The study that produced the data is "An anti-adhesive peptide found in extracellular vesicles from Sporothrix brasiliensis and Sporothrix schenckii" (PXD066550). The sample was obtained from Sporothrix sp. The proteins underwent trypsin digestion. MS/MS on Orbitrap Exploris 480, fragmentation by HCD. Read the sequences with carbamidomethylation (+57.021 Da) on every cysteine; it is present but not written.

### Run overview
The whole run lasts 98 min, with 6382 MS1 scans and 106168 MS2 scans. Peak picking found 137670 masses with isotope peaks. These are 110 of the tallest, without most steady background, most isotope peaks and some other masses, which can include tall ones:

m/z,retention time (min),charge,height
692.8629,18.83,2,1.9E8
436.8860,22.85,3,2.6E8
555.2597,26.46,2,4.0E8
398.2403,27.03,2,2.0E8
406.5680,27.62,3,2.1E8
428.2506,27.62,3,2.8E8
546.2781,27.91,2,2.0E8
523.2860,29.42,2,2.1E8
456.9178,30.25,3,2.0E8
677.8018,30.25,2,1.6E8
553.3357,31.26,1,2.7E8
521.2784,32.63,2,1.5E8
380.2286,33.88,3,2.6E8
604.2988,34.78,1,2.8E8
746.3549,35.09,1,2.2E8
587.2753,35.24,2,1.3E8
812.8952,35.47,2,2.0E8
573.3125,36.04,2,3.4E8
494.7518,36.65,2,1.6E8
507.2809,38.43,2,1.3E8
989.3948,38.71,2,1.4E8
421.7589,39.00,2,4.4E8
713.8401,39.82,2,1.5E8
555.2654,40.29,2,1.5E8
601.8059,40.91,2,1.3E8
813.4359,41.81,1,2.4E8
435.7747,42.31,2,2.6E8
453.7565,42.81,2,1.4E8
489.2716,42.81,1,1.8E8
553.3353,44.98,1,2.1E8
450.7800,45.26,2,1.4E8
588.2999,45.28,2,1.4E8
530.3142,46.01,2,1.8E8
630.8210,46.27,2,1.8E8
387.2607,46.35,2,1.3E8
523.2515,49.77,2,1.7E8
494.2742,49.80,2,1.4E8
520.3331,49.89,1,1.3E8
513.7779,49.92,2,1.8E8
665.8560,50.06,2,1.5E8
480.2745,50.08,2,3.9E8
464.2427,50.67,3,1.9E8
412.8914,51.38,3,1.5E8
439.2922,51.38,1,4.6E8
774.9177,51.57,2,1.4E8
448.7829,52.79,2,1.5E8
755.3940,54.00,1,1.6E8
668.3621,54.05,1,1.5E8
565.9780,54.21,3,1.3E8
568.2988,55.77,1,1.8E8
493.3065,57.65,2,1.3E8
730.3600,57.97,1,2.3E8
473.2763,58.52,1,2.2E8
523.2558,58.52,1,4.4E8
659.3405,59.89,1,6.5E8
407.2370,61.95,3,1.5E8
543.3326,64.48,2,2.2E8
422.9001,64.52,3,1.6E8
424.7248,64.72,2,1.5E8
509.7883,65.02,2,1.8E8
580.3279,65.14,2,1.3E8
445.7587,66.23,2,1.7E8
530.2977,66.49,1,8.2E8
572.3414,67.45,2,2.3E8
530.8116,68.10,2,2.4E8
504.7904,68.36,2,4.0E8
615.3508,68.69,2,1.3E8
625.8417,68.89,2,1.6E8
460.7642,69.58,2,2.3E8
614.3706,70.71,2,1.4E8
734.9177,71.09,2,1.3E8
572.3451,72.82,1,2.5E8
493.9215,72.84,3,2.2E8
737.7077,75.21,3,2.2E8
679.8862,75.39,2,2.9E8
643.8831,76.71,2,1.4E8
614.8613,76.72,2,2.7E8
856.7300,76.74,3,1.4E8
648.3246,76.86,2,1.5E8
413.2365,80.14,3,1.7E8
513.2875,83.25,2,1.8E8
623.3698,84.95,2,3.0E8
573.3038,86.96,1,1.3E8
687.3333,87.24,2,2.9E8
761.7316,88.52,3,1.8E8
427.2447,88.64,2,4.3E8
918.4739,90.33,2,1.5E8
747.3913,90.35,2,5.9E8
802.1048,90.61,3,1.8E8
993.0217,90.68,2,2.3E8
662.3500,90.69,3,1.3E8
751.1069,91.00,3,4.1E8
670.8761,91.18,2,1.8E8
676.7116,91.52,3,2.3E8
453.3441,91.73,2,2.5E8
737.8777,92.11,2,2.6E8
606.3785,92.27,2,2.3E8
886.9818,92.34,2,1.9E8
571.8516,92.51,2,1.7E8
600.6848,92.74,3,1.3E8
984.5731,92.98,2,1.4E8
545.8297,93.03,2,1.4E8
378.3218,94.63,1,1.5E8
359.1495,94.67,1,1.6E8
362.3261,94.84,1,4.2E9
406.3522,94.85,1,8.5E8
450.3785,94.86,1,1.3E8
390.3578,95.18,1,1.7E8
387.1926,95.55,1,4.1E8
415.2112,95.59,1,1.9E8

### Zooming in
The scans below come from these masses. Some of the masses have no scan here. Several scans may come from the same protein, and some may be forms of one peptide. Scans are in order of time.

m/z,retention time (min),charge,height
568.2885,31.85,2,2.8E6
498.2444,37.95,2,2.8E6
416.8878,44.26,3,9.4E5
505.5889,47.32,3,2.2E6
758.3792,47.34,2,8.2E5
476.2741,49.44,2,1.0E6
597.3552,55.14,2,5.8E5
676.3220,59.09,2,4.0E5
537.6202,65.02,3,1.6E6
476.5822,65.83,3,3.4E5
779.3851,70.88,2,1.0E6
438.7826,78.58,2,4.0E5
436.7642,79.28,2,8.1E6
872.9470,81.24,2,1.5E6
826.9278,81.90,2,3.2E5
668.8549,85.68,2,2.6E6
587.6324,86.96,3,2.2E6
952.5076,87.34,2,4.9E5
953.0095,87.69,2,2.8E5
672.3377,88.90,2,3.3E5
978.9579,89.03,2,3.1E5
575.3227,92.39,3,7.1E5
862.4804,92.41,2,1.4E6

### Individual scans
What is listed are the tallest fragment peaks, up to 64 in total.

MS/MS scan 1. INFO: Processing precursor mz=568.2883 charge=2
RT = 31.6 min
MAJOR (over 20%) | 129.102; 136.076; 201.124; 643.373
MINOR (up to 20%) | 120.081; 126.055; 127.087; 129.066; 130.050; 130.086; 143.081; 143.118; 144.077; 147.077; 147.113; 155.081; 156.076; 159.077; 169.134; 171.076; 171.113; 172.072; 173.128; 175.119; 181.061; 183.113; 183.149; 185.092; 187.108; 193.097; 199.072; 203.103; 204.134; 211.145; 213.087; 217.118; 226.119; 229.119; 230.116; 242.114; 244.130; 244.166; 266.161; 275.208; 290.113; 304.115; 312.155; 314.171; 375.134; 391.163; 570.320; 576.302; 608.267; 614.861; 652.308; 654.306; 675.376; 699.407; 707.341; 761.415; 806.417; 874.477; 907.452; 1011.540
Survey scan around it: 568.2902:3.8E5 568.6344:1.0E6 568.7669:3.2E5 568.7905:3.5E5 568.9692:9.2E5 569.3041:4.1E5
ID: VETVVCDVSK (confidence 99%)
Protein: Short-chain dehydrogenase/reductase family protein (SEPCBS57363_005644, A0ABP0E287, Sporothrix epigloea)
Fragment matches:
ion	m/z
y1-H2O	129.102
y1-NH3	130.086
y1	147.113
a2	201.124
y2-NH3	217.118
b2	229.119
b3-H2O	312.155
y5	608.267
y6	707.341
y7	806.417
y8	907.452

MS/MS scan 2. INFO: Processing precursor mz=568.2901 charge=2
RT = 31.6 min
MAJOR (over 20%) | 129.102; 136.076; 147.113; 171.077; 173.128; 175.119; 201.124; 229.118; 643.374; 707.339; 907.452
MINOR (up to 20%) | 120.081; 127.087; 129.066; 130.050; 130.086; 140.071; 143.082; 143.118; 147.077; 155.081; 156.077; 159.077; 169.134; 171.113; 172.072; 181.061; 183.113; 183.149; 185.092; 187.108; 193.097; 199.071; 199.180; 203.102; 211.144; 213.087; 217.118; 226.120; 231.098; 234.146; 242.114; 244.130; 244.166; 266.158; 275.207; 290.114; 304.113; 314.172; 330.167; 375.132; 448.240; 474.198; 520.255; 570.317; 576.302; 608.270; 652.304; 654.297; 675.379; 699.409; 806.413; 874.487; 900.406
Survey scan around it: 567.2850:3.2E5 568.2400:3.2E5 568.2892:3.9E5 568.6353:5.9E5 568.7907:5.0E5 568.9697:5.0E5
Same precursor as scan 1 and at about the same time. Shared peaks include that scan's b2, y1, y5, y6, y7 and y8.
ID: VETVVCDVSK (confidence 99%)
Protein: Short-chain dehydrogenase/reductase family protein (SEPCBS57363_005644, A0ABP0E287, Sporothrix epigloea)
Fragment matches:
ion	m/z
y1-H2O	129.102
y1-NH3	130.086
y1	147.113
a2	201.124
y2-NH3	217.118
b2	229.118
y2	234.146
b3	330.167
int(VCD)	375.132
y4	448.240
int(VVCD)	474.198
y5	608.270
y6	707.339
y7	806.413
y8	907.452

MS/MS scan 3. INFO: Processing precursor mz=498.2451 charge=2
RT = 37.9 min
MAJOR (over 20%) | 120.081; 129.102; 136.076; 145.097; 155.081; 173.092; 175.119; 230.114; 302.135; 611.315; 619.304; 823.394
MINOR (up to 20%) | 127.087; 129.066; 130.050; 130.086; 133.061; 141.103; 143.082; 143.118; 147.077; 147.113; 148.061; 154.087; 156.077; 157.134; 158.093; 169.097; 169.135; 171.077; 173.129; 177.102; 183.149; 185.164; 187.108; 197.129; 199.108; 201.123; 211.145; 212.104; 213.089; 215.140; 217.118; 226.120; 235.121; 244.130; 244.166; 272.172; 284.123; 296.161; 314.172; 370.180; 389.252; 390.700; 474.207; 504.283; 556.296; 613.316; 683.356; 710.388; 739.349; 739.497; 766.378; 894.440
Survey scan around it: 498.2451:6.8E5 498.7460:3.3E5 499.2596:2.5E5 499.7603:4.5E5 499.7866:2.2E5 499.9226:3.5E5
ID: TAGFDDTIR (confidence 99%)
Protein: Nitronate monooxygenase domain-containing protein (SEUCBS140593_007566, A0ABP0CFI0, Sporothrix eucalyptigena)
Fragment matches:
ion	m/z
immonium F	120.081
int(AG)	129.066
a2	145.097
b2-H2O	155.081
y1-NH3	158.093
b2	173.092
y1	175.119
int(TI-H2O)	197.129
b3-H2O	212.104
int(TI)	215.140
b3	230.114
y4-NH3(2+)	244.130
y3	389.252
b5-H2O	474.207
y4	504.283
y5	619.304
y6	766.378
y7	823.394
y8	894.440

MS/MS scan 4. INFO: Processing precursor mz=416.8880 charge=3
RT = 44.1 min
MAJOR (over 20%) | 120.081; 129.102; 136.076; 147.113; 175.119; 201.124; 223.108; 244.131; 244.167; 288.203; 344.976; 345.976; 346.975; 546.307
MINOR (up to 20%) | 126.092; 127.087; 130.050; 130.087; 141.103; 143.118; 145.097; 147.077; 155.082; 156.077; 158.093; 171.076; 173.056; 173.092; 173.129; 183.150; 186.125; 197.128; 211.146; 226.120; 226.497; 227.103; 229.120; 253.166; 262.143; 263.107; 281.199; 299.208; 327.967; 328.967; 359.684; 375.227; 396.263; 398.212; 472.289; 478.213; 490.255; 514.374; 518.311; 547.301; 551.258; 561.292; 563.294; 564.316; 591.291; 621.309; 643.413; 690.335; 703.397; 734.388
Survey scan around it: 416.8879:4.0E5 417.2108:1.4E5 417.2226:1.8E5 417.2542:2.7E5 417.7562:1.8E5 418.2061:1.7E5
ID: GKLPYEADLDK (confidence 99%)
Protein: Nitronate monooxygenase domain-containing protein (SEUCBS140593_007566, A0ABP0CFI0, Sporothrix eucalyptigena)
Fragment matches:
ion	m/z
y1-H2O	129.102
y1-NH3	130.087
immonium Y	136.076
b3-H2O(2+)	141.103
y1	147.113
b2	186.125
y2-H2O	244.131
y2	262.143
b3-H2O	281.199
b3	299.208
y3	375.227
b4	396.263
y4	490.255
y5	561.292
y6	690.335

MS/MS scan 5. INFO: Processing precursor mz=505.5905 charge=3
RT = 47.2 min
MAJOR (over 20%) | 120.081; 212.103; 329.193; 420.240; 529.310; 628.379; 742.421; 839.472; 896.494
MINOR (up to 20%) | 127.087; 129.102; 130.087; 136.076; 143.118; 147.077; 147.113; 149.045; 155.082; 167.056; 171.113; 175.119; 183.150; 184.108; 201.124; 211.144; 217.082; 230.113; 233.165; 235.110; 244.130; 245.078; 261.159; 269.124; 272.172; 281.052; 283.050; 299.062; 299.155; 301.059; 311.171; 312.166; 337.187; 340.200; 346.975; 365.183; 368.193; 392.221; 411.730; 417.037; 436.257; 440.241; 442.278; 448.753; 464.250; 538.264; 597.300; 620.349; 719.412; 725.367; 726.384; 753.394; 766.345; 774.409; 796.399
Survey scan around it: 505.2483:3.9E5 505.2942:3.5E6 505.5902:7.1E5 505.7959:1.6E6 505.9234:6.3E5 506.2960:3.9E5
ID: FILTDEAGAPESHK (confidence 90%)
Protein: Nitronate monooxygenase domain-containing protein (SEUCBS140593_007566, A0ABP0CFI0, Sporothrix eucalyptigena)
Fragment matches:
ion	m/z
immonium F	120.081
y1-H2O	129.102
y1-NH3	130.087
y1	147.113
a2	233.165
b2	261.159
y5(2+)	299.155
y5	597.300
y7	725.367
y8	796.399
Apparently also in the isolation window: LGPNVSIGPR [z=2] - b2 171.113, y1 175.119, y2 272.172, y3 329.193, y4 442.278, y5 529.310, y6 628.379, y7 742.421, y8 839.472, y9 896.494

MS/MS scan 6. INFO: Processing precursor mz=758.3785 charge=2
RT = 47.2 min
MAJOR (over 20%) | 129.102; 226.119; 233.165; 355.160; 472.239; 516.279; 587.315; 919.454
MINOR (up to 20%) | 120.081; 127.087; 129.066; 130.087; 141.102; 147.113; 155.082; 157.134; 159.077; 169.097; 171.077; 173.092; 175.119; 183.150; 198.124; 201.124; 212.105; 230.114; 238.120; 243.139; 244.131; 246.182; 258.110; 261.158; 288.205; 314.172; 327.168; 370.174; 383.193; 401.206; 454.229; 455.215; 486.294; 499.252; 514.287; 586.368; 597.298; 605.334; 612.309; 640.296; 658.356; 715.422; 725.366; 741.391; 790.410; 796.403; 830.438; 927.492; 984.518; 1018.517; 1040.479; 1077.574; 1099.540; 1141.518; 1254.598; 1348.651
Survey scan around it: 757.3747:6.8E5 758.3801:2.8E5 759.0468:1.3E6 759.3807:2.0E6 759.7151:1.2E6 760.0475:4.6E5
ID: FILTDEAGAPESHK selected as M+1 (confidence 85%)
Protein: Nitronate monooxygenase domain-containing protein (SEUCBS140593_007566, A0ABP0CFI0, Sporothrix eucalyptigena)
Fragment matches:
ion	m/z
immonium F	120.081
y1-H2O	129.102
y1-NH3	130.087
y1	147.113
a2	233.165
b2	261.158
y5	597.298
y7	725.366
b7	790.410
y8	796.403
y10	1040.479
y11	1141.518
y12	1254.598

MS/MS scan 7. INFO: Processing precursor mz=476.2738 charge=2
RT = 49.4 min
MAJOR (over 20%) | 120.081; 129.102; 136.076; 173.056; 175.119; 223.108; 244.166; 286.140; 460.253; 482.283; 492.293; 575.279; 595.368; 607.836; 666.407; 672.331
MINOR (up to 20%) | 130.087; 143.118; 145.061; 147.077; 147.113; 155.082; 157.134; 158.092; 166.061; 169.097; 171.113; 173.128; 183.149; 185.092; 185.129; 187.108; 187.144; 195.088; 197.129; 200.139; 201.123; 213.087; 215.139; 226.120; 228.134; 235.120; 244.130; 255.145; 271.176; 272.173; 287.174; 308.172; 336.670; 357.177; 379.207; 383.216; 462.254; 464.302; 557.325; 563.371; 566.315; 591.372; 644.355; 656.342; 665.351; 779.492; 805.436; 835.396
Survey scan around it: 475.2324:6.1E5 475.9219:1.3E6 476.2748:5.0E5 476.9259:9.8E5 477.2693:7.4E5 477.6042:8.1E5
ID: (carb)-ELAIVHAR (confidence 90%)
Protein: Short-chain dehydrogenase/reductase family protein (SEPCBS57363_005644, A0ABP0E287, Sporothrix epigloea)
Fragment matches:
ion	m/z
a1	145.061
y1-NH3	158.092
b1	173.056
y1	175.119
b2	286.140
int(VHA)	308.172
b3	357.177
y3	383.216
y4	482.283
y5	595.368
y6	666.407
y7	779.492

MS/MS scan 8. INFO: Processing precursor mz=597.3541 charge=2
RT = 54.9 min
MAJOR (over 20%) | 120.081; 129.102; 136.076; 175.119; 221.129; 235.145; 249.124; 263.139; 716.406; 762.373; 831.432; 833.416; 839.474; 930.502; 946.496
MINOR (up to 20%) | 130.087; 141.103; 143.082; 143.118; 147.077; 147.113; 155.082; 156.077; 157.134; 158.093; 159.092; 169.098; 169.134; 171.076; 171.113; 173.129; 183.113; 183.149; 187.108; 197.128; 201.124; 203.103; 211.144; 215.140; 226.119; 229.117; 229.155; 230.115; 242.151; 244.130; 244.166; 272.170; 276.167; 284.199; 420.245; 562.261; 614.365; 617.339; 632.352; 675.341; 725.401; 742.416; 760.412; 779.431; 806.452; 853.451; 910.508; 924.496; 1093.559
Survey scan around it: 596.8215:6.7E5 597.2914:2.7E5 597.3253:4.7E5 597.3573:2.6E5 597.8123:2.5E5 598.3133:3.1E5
ID: LGIAPQQLTPR (confidence 99%)
Protein: DNA-directed RNA polymerase subunit (RPO31_1, A0ABP0ANR8, Sporothrix eucalyptigena)
Fragment matches:
ion	m/z
a2	143.118
y1-NH3	158.093
b2	171.113
y1	175.119
y2	272.170
b3	284.199
y7(2+)	420.245
y5	614.365
y6-NH3	725.401
y6	742.416
y7	839.474
y8	910.508
Apparently also in the isolation window: VYVDVNNLTR [z=2] - b2 263.139, y2 276.167, y5 617.339, y6 716.406, y7 831.432, y8 930.502, y9 1093.559

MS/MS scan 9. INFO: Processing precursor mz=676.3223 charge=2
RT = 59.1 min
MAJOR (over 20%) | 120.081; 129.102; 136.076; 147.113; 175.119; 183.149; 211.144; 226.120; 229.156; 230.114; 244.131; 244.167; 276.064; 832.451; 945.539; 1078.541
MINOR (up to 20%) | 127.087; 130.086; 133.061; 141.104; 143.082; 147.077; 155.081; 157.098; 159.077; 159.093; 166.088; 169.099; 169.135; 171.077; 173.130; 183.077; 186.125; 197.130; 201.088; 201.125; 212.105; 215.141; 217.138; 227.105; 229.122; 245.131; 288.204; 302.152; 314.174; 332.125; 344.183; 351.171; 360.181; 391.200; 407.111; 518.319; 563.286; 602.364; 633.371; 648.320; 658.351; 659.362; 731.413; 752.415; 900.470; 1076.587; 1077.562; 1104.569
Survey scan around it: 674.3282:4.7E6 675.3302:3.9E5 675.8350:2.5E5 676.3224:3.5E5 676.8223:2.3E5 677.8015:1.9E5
ID: DCMITEGVIGTR (confidence 95%)
Protein: DNA-directed RNA polymerase subunit (RPO31_1, A0ABP0ANR8, Sporothrix eucalyptigena)
Fragment matches:
ion	m/z
y1	175.119
b2	276.064
b3	407.111
y6	602.364
y7	731.413
y8	832.451
y9	945.539
y10	1076.587

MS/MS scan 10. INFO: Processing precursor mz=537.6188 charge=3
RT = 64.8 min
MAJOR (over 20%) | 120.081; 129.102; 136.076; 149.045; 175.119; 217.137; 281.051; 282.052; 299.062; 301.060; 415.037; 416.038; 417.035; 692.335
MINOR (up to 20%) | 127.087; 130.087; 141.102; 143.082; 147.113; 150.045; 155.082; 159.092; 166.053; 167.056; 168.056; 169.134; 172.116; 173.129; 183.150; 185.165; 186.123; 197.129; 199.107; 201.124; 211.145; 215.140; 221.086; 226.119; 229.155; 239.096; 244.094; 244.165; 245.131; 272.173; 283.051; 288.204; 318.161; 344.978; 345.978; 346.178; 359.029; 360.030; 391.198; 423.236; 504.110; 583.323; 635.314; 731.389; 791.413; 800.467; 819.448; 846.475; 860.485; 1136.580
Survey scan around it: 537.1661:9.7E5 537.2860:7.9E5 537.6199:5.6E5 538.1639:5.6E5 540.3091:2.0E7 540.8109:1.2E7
ID: MITKPTFVGPDFTR selected as M+1 (confidence 99%)
Protein: Ribosome biogenesis protein NSA2 homolog (NSA2, A0ABP0B0I7, Sporothrix eucalyptigena)
Fragment matches:
ion	m/z
immonium F	120.081
y1	175.119
a2	217.137
b2	245.131
y5(2+)	318.161
b3	346.178
y3	423.236
y5	635.314
y6	692.335
y13-NH3(2+)	731.389
y7	791.413
b7	819.448
y10	1136.580

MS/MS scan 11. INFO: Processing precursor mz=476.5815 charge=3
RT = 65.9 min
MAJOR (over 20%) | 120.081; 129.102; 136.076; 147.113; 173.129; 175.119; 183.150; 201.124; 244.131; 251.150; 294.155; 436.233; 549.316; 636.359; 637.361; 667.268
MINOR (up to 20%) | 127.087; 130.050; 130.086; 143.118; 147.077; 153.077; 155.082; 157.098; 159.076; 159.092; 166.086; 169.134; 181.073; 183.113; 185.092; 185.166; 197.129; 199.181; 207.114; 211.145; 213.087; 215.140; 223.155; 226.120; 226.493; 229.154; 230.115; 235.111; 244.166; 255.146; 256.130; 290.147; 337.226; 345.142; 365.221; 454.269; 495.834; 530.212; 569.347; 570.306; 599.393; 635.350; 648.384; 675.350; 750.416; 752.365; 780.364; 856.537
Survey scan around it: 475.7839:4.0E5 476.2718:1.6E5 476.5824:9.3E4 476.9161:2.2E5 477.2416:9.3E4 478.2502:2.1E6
ID: HLEDGDIVLFNR (confidence 99%)
Protein: DNA-directed RNA polymerase subunit (RPO31_1, A0ABP0ANR8, Sporothrix eucalyptigena)
Fragment matches:
ion	m/z
immonium F	120.081
y1	175.119
a2	223.155
b2	251.150
y3	436.233
y4	549.316
y5	648.384
b6	667.268
b7	780.364

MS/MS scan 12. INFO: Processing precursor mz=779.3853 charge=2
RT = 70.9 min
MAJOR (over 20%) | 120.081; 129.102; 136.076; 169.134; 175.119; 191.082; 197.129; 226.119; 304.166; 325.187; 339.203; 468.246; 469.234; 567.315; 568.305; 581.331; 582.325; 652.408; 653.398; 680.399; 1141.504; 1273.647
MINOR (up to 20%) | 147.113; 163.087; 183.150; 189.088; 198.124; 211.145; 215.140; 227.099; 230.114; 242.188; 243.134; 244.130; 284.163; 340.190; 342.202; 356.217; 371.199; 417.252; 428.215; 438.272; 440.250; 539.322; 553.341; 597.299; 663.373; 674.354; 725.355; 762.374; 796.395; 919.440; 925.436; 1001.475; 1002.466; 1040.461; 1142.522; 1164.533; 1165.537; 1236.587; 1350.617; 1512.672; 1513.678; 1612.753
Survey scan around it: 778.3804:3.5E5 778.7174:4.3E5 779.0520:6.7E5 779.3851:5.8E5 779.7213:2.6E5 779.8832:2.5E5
Relative to scan 5, this peptide measures about 43.01 Da heavier. Recurring here: that scan's y1, y5, y7 and y8. Shifted by that mass: scan 5's b2 to 304.166.
ID: (carb)-FILTDEAGAPESHK (confidence 85%)
Protein: Nitronate monooxygenase domain-containing protein (SEUCBS140593_007566, A0ABP0CFI0, Sporothrix eucalyptigena)
Fragment matches:
ion	m/z
immonium F	120.081
y1-H2O	129.102
y1	147.113
a1	163.087
b1	191.082
b2	304.166
y3	371.199
b3	417.252
y5	597.299
y7	725.355
b6	762.374
y8	796.395
y9	925.436
y10	1040.461
y11	1141.504
y12-H2O	1236.587

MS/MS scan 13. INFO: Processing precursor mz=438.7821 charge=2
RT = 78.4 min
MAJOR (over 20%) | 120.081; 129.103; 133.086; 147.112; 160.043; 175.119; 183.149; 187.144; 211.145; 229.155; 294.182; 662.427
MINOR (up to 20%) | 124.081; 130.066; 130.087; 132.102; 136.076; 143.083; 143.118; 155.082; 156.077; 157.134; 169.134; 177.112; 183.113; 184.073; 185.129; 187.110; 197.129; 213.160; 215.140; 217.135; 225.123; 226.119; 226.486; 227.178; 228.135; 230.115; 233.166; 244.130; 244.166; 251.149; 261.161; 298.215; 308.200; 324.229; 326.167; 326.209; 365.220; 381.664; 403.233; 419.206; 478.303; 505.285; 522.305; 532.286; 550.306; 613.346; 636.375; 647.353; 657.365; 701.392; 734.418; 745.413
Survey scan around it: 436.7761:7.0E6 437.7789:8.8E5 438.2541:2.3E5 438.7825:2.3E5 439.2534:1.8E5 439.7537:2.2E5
ID: TILALAFK (confidence 75%)
Protein: CCR4-NOT core subunit cdc39 (CDC39, A0ABP0BHI1, Sporothrix eucalyptigena), if the peptide is right
Fragment matches:
ion	m/z
immonium F	120.081
y1-H2O	129.103
y1-NH3	130.087
y1	147.112
a2	187.144
b2-H2O	197.129
b2	215.140
y2	294.182
int(ILA)	298.215
y3	365.220
int(ALAF)	403.233
y4	478.303
y6	662.427

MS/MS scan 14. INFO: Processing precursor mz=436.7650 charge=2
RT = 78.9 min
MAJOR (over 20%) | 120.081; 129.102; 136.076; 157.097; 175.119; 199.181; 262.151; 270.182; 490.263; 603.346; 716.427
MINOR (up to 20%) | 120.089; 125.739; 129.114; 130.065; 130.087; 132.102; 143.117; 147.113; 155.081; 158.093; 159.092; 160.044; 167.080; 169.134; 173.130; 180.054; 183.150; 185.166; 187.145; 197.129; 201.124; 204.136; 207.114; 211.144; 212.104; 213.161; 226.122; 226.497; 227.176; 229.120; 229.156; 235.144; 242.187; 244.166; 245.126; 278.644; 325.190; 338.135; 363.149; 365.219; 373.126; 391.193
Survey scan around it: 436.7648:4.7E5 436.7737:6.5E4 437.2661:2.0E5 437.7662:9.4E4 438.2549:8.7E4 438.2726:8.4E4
ID: unassigned

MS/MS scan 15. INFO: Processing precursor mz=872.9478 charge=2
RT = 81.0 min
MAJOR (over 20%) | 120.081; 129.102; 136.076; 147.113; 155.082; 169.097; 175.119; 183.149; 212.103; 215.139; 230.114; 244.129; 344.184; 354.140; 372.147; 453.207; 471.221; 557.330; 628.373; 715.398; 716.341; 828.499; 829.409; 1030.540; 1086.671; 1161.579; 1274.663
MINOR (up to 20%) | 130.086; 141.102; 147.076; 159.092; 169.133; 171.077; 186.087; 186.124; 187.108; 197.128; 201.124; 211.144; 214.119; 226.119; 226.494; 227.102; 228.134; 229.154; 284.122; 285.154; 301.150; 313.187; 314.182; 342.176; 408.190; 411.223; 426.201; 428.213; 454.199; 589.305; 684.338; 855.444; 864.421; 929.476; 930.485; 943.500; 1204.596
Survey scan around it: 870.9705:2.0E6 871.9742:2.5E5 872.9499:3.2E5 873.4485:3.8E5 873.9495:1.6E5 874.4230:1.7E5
ID: EGANVLMSDISAPALEK (confidence 99%)
Protein: Short-chain dehydrogenase/reductase family protein (SEPCBS57363_005644, A0ABP0E287, Sporothrix epigloea)
Fragment matches:
ion	m/z
y1-H2O	129.102
y1-NH3	130.086
y1	147.113
a3	230.114
int(ANV)	285.154
int(GANV)	342.176
b4-H2O	354.140
b4	372.147
int(PALE)	411.223
b5-H2O	453.207
b5-NH3	454.199
b5	471.221
y5	557.330
y6	628.373
y7	715.398
precursor-NH3(2+)	864.421
y9	943.500
y10	1030.540
y11	1161.579
y12	1274.663

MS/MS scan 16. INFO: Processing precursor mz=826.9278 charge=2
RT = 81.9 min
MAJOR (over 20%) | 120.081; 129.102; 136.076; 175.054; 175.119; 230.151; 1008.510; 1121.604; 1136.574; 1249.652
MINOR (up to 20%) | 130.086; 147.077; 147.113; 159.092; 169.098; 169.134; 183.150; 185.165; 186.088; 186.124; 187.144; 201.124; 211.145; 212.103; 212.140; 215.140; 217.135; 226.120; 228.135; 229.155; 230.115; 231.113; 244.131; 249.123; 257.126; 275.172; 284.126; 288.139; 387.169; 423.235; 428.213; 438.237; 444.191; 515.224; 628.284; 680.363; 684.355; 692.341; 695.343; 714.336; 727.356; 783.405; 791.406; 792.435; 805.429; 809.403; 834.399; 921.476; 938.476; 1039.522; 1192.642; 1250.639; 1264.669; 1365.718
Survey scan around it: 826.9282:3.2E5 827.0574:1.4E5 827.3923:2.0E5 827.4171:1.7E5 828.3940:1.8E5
ID: (carb)-MITKPTFVGPDFTR (confidence 80%)
Protein: Ribosome biogenesis protein NSA2 homolog (NSA2, A0ABP0B0I7, Sporothrix eucalyptigena), if the peptide is right
Fragment matches:
ion	m/z
immonium F	120.081
b1	175.054
y1	175.119
b2	288.139
y3	423.235
y6	692.341
y7	791.406
y8	938.476
y9	1039.522
y10	1136.574
y11	1264.669
y12	1365.718

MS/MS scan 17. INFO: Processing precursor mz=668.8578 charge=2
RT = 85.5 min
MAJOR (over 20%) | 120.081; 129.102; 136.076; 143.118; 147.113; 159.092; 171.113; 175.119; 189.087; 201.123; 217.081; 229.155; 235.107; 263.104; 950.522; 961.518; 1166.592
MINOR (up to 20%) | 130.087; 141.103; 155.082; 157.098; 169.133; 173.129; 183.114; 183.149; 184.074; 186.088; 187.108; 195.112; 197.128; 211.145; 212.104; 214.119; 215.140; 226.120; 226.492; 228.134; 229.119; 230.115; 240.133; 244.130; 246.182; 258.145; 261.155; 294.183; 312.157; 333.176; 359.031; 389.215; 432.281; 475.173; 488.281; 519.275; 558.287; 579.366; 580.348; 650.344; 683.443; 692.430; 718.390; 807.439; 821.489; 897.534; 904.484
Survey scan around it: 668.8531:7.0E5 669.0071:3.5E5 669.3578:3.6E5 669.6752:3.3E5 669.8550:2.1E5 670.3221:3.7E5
ID: GISEEEIFSVVK (confidence 99%)
Protein: Ribosome biogenesis protein NSA2 homolog (NSA2, A0ABP0B0I7, Sporothrix eucalyptigena)
Fragment matches:
ion	m/z
immonium F	120.081
y1-H2O	129.102
y1-NH3	130.087
a2	143.118
y1	147.113
b2	171.113
y2-NH3	229.155
b3-H2O	240.133
y2	246.182
b3	258.145
y4	432.281
y6	692.430
y8	950.522
y10	1166.592

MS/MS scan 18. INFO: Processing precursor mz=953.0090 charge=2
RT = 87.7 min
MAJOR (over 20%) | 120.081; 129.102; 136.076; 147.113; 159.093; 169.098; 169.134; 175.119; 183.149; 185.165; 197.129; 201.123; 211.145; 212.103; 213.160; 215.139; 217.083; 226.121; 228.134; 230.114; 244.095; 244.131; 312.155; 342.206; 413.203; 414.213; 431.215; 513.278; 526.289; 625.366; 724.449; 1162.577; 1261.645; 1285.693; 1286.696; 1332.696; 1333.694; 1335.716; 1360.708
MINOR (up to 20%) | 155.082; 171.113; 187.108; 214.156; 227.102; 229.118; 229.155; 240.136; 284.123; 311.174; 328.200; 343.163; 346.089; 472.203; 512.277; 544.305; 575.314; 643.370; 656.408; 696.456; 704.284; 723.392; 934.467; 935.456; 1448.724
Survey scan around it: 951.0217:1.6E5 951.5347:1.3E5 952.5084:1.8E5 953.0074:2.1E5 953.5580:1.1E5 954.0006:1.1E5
ID: DTITLVVPNDYVDVAAAK selected as M+1 (confidence 90%)
Protein: DNA-directed RNA polymerase subunit (RPO31_1, A0ABP0ANR8, Sporothrix eucalyptigena)
Fragment matches:
ion	m/z
y1-H2O	129.102
immonium Y	136.076
y1	147.113
y2-NH3	201.123
b2	217.083
int(VPN)	311.174
b3-H2O	312.155
b4-H2O	413.203
b4	431.215
b5-H2O	526.289
b5	544.305
b6	643.370
y11	1162.577
y12	1261.645
y13	1360.708

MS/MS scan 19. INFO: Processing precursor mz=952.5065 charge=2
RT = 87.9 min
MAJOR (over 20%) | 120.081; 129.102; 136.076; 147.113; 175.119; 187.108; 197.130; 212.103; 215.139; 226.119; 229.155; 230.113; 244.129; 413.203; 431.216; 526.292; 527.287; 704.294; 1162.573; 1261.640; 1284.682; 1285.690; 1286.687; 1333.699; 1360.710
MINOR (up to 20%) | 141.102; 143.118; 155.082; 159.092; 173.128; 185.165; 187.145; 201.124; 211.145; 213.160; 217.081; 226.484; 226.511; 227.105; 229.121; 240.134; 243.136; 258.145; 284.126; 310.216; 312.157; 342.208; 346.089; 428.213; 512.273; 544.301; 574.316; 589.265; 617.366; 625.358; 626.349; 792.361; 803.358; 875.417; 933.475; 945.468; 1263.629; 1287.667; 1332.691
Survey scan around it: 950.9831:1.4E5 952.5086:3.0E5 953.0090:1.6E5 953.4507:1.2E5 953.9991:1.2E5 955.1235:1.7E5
ID: DTITLVVPNDYVDVAAAK (confidence 90%)
Protein: DNA-directed RNA polymerase subunit (RPO31_1, A0ABP0ANR8, Sporothrix eucalyptigena)
Fragment matches:
ion	m/z
y1-H2O	129.102
immonium Y	136.076
y1	147.113
y2-NH3	201.124
b2	217.081
b3-H2O	312.157
b4-H2O	413.203
b4	431.216
b5-H2O	526.292
b5	544.301
y6	574.316
int(PNDYV)	589.265
b6-H2O	625.358
y9-H2O	933.475
y11	1162.573
y12	1261.640
y13	1360.710

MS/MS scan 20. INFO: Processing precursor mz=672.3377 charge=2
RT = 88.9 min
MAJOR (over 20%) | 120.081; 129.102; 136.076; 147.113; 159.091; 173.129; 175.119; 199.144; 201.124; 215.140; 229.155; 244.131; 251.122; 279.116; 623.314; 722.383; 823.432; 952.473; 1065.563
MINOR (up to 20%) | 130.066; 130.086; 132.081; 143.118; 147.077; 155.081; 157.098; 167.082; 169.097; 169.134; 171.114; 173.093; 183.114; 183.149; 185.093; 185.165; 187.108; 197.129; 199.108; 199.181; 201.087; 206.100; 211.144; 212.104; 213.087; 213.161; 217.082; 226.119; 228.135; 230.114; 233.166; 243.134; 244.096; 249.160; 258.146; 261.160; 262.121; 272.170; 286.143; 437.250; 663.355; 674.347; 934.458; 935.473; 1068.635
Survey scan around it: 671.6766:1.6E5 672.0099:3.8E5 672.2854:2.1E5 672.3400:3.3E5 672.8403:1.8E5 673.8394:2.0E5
ID: MFIETVADYVR (confidence 99%)
Protein: a variant or close relative of DNA-directed RNA polymerase subunit (RPO31_1, A0ABP0ANR8, Sporothrix eucalyptigena)
Fragment matches:
ion	m/z
immonium F	120.081
immonium Y	136.076
int(VA-CO)	143.118
int(VA)	171.114
int(TV-CO)	173.129
y1	175.119
int(TV-H2O)	183.114
int(TV)	201.124
int(IE-CO)	215.140
int(FI-CO)	233.166
int(IE)	243.134
a2	251.122
int(FI)	261.160
b2	279.116
y3	437.250
y5	623.314
y6	722.383
y7	823.432
y8-H2O	934.458
y8	952.473
y9	1065.563

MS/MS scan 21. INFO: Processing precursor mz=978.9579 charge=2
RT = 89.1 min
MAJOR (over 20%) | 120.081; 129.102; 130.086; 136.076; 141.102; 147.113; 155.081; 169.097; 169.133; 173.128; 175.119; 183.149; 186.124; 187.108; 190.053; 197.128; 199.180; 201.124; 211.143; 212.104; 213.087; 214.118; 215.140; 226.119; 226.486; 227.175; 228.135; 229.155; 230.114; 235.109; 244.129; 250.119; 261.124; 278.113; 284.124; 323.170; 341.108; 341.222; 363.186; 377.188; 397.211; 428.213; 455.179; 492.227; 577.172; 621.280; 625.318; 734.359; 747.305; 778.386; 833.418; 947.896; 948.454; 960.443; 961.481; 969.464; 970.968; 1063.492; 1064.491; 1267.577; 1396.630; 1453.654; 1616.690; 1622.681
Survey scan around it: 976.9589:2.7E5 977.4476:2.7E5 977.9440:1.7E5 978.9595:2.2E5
ID: LINYGEGFDDVIEESEK (confidence 99%)
Protein: a variant or close relative of CCR4-NOT core subunit cdc39 (CDC39, A0ABP0BHI1, Sporothrix eucalyptigena)
Fragment matches:
ion	m/z
immonium F	120.081
y1-H2O	129.102
y1-NH3	130.086
immonium Y	136.076
y1	147.113
a2	199.180
b2	227.175
b3	341.222
y3	363.186
y4	492.227
y5	621.280
y6	734.359
y7	833.418
y8	948.454
y9	1063.492
y9 iso1	1064.491
y11	1267.577
y12	1396.630
y13	1453.654
y14	1616.690

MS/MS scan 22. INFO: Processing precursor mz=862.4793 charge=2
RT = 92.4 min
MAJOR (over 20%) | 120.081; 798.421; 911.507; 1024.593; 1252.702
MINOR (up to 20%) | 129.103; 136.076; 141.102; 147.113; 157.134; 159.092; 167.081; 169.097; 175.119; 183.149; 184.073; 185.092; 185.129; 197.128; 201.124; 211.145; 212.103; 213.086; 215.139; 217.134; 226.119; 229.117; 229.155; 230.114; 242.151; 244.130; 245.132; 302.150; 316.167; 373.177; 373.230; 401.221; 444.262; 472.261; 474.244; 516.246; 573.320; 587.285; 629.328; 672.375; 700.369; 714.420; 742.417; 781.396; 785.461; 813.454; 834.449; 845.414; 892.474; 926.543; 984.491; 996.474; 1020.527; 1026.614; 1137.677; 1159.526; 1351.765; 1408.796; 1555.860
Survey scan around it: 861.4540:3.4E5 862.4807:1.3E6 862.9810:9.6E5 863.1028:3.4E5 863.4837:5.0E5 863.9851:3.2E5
ID: APFGVDLLLPQVGGNAR (confidence 99%)
Protein: Nitronate monooxygenase domain-containing protein (SEUCBS140593_007566, A0ABP0CFI0, Sporothrix eucalyptigena)
Fragment matches:
ion	m/z
immonium F	120.081
a2	141.102
b2	169.097
y1	175.119
int(LP-CO)	183.149
int(DL-CO)	201.124
int(LP)	211.145
int(PQ)	226.119
int(DL)	229.117
int(PFG)	302.150
b3	316.167
int(PFGV)	401.221
a5	444.262
b5	472.261
y5	474.244
int(PFGVD)	516.246
y6	573.320
b6	587.285
int(PFGVDL)	629.328
a7	672.375
b7	700.369
y8-NH3	781.396
a8	785.461
y8	798.421
b8	813.454
y9	911.507
b9	926.543
y10	1024.593
y11	1137.677
y12	1252.702
y13	1351.765
y14	1408.796
y15	1555.860

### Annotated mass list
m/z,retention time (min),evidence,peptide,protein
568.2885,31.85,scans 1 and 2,VETVVCDVSK,Short-chain dehydrogenase/reductase family protein (A0ABP0E287)
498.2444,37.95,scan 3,TAGFDDTIR,Nitronate monooxygenase domain-containing protein (A0ABP0CFI0)
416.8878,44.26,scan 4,GKLPYEADLDK,Nitronate monooxygenase domain-containing protein (A0ABP0CFI0)
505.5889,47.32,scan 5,FILTDEAGAPESHK,Nitronate monooxygenase domain-containing protein (A0ABP0CFI0)
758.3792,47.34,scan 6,FILTDEAGAPESHK selected as M+1,Nitronate monooxygenase domain-containing protein (A0ABP0CFI0)
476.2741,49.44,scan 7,(carb)-ELAIVHAR,Short-chain dehydrogenase/reductase family protein (A0ABP0E287)
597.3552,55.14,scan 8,LGIAPQQLTPR,DNA-directed RNA polymerase subunit (A0ABP0ANR8)
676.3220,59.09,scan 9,DCMITEGVIGTR,DNA-directed RNA polymerase subunit (A0ABP0ANR8)
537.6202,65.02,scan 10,MITKPTFVGPDFTR selected as M+1,NSA2
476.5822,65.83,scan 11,HLEDGDIVLFNR,DNA-directed RNA polymerase subunit (A0ABP0ANR8)
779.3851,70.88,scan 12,(carb)-FILTDEAGAPESHK,Nitronate monooxygenase domain-containing protein (A0ABP0CFI0)
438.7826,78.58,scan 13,TILALAFK (uncertain),"CDC39, if the peptide is right"
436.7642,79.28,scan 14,not assigned,-
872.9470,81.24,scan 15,EGANVLMSDISAPALEK,Short-chain dehydrogenase/reductase family protein (A0ABP0E287)
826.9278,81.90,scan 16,(carb)-MITKPTFVGPDFTR (uncertain),"NSA2, if the peptide is right"
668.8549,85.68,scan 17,GISEEEIFSVVK,NSA2
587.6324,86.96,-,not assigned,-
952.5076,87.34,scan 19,DTITLVVPNDYVDVAAAK,DNA-directed RNA polymerase subunit (A0ABP0ANR8)
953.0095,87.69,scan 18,DTITLVVPNDYVDVAAAK selected as M+1,DNA-directed RNA polymerase subunit (A0ABP0ANR8)
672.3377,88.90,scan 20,MFIETVADYVR,a variant or close relative of DNA-directed RNA polymerase subunit (A0ABP0ANR8)
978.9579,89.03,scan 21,LINYGEGFDDVIEESEK,a variant or close relative of CDC39
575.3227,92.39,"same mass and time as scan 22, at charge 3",APFGVDLLLPQVGGNAR,Nitronate monooxygenase domain-containing protein (A0ABP0CFI0)
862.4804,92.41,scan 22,APFGVDLLLPQVGGNAR,Nitronate monooxygenase domain-containing protein (A0ABP0CFI0)

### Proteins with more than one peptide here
- Scans 1, 2, 7 and 15: 3 peptides of Short-chain dehydrogenase/reductase family protein (SEPCBS57363_005644, A0ABP0E287, Sporothrix epigloea). These scans cover residues 30-46, 62-71 and 177-184 of its 281 residues.
- Scans 3, 4, 5, 6, 12 and 22: 4 peptides of Nitronate monooxygenase domain-containing protein (SEUCBS140593_007566, A0ABP0CFI0, Sporothrix eucalyptigena). These scans cover residues 73-89, 228-241, 246-254 and 289-299 of its 379 residues.
- Scans 8, 9, 11, 18, 19 and 20: 5 peptides of DNA-directed RNA polymerase subunit (RPO31_1, A0ABP0ANR8, Sporothrix eucalyptigena) or of its close relatives.
- Scans 10 and 17: 2 peptides of Ribosome biogenesis protein NSA2 homolog (NSA2, A0ABP0B0I7, Sporothrix eucalyptigena). These scans cover residues 130-141 and 154-167 of its 265 residues. Scan 16 may belong here too.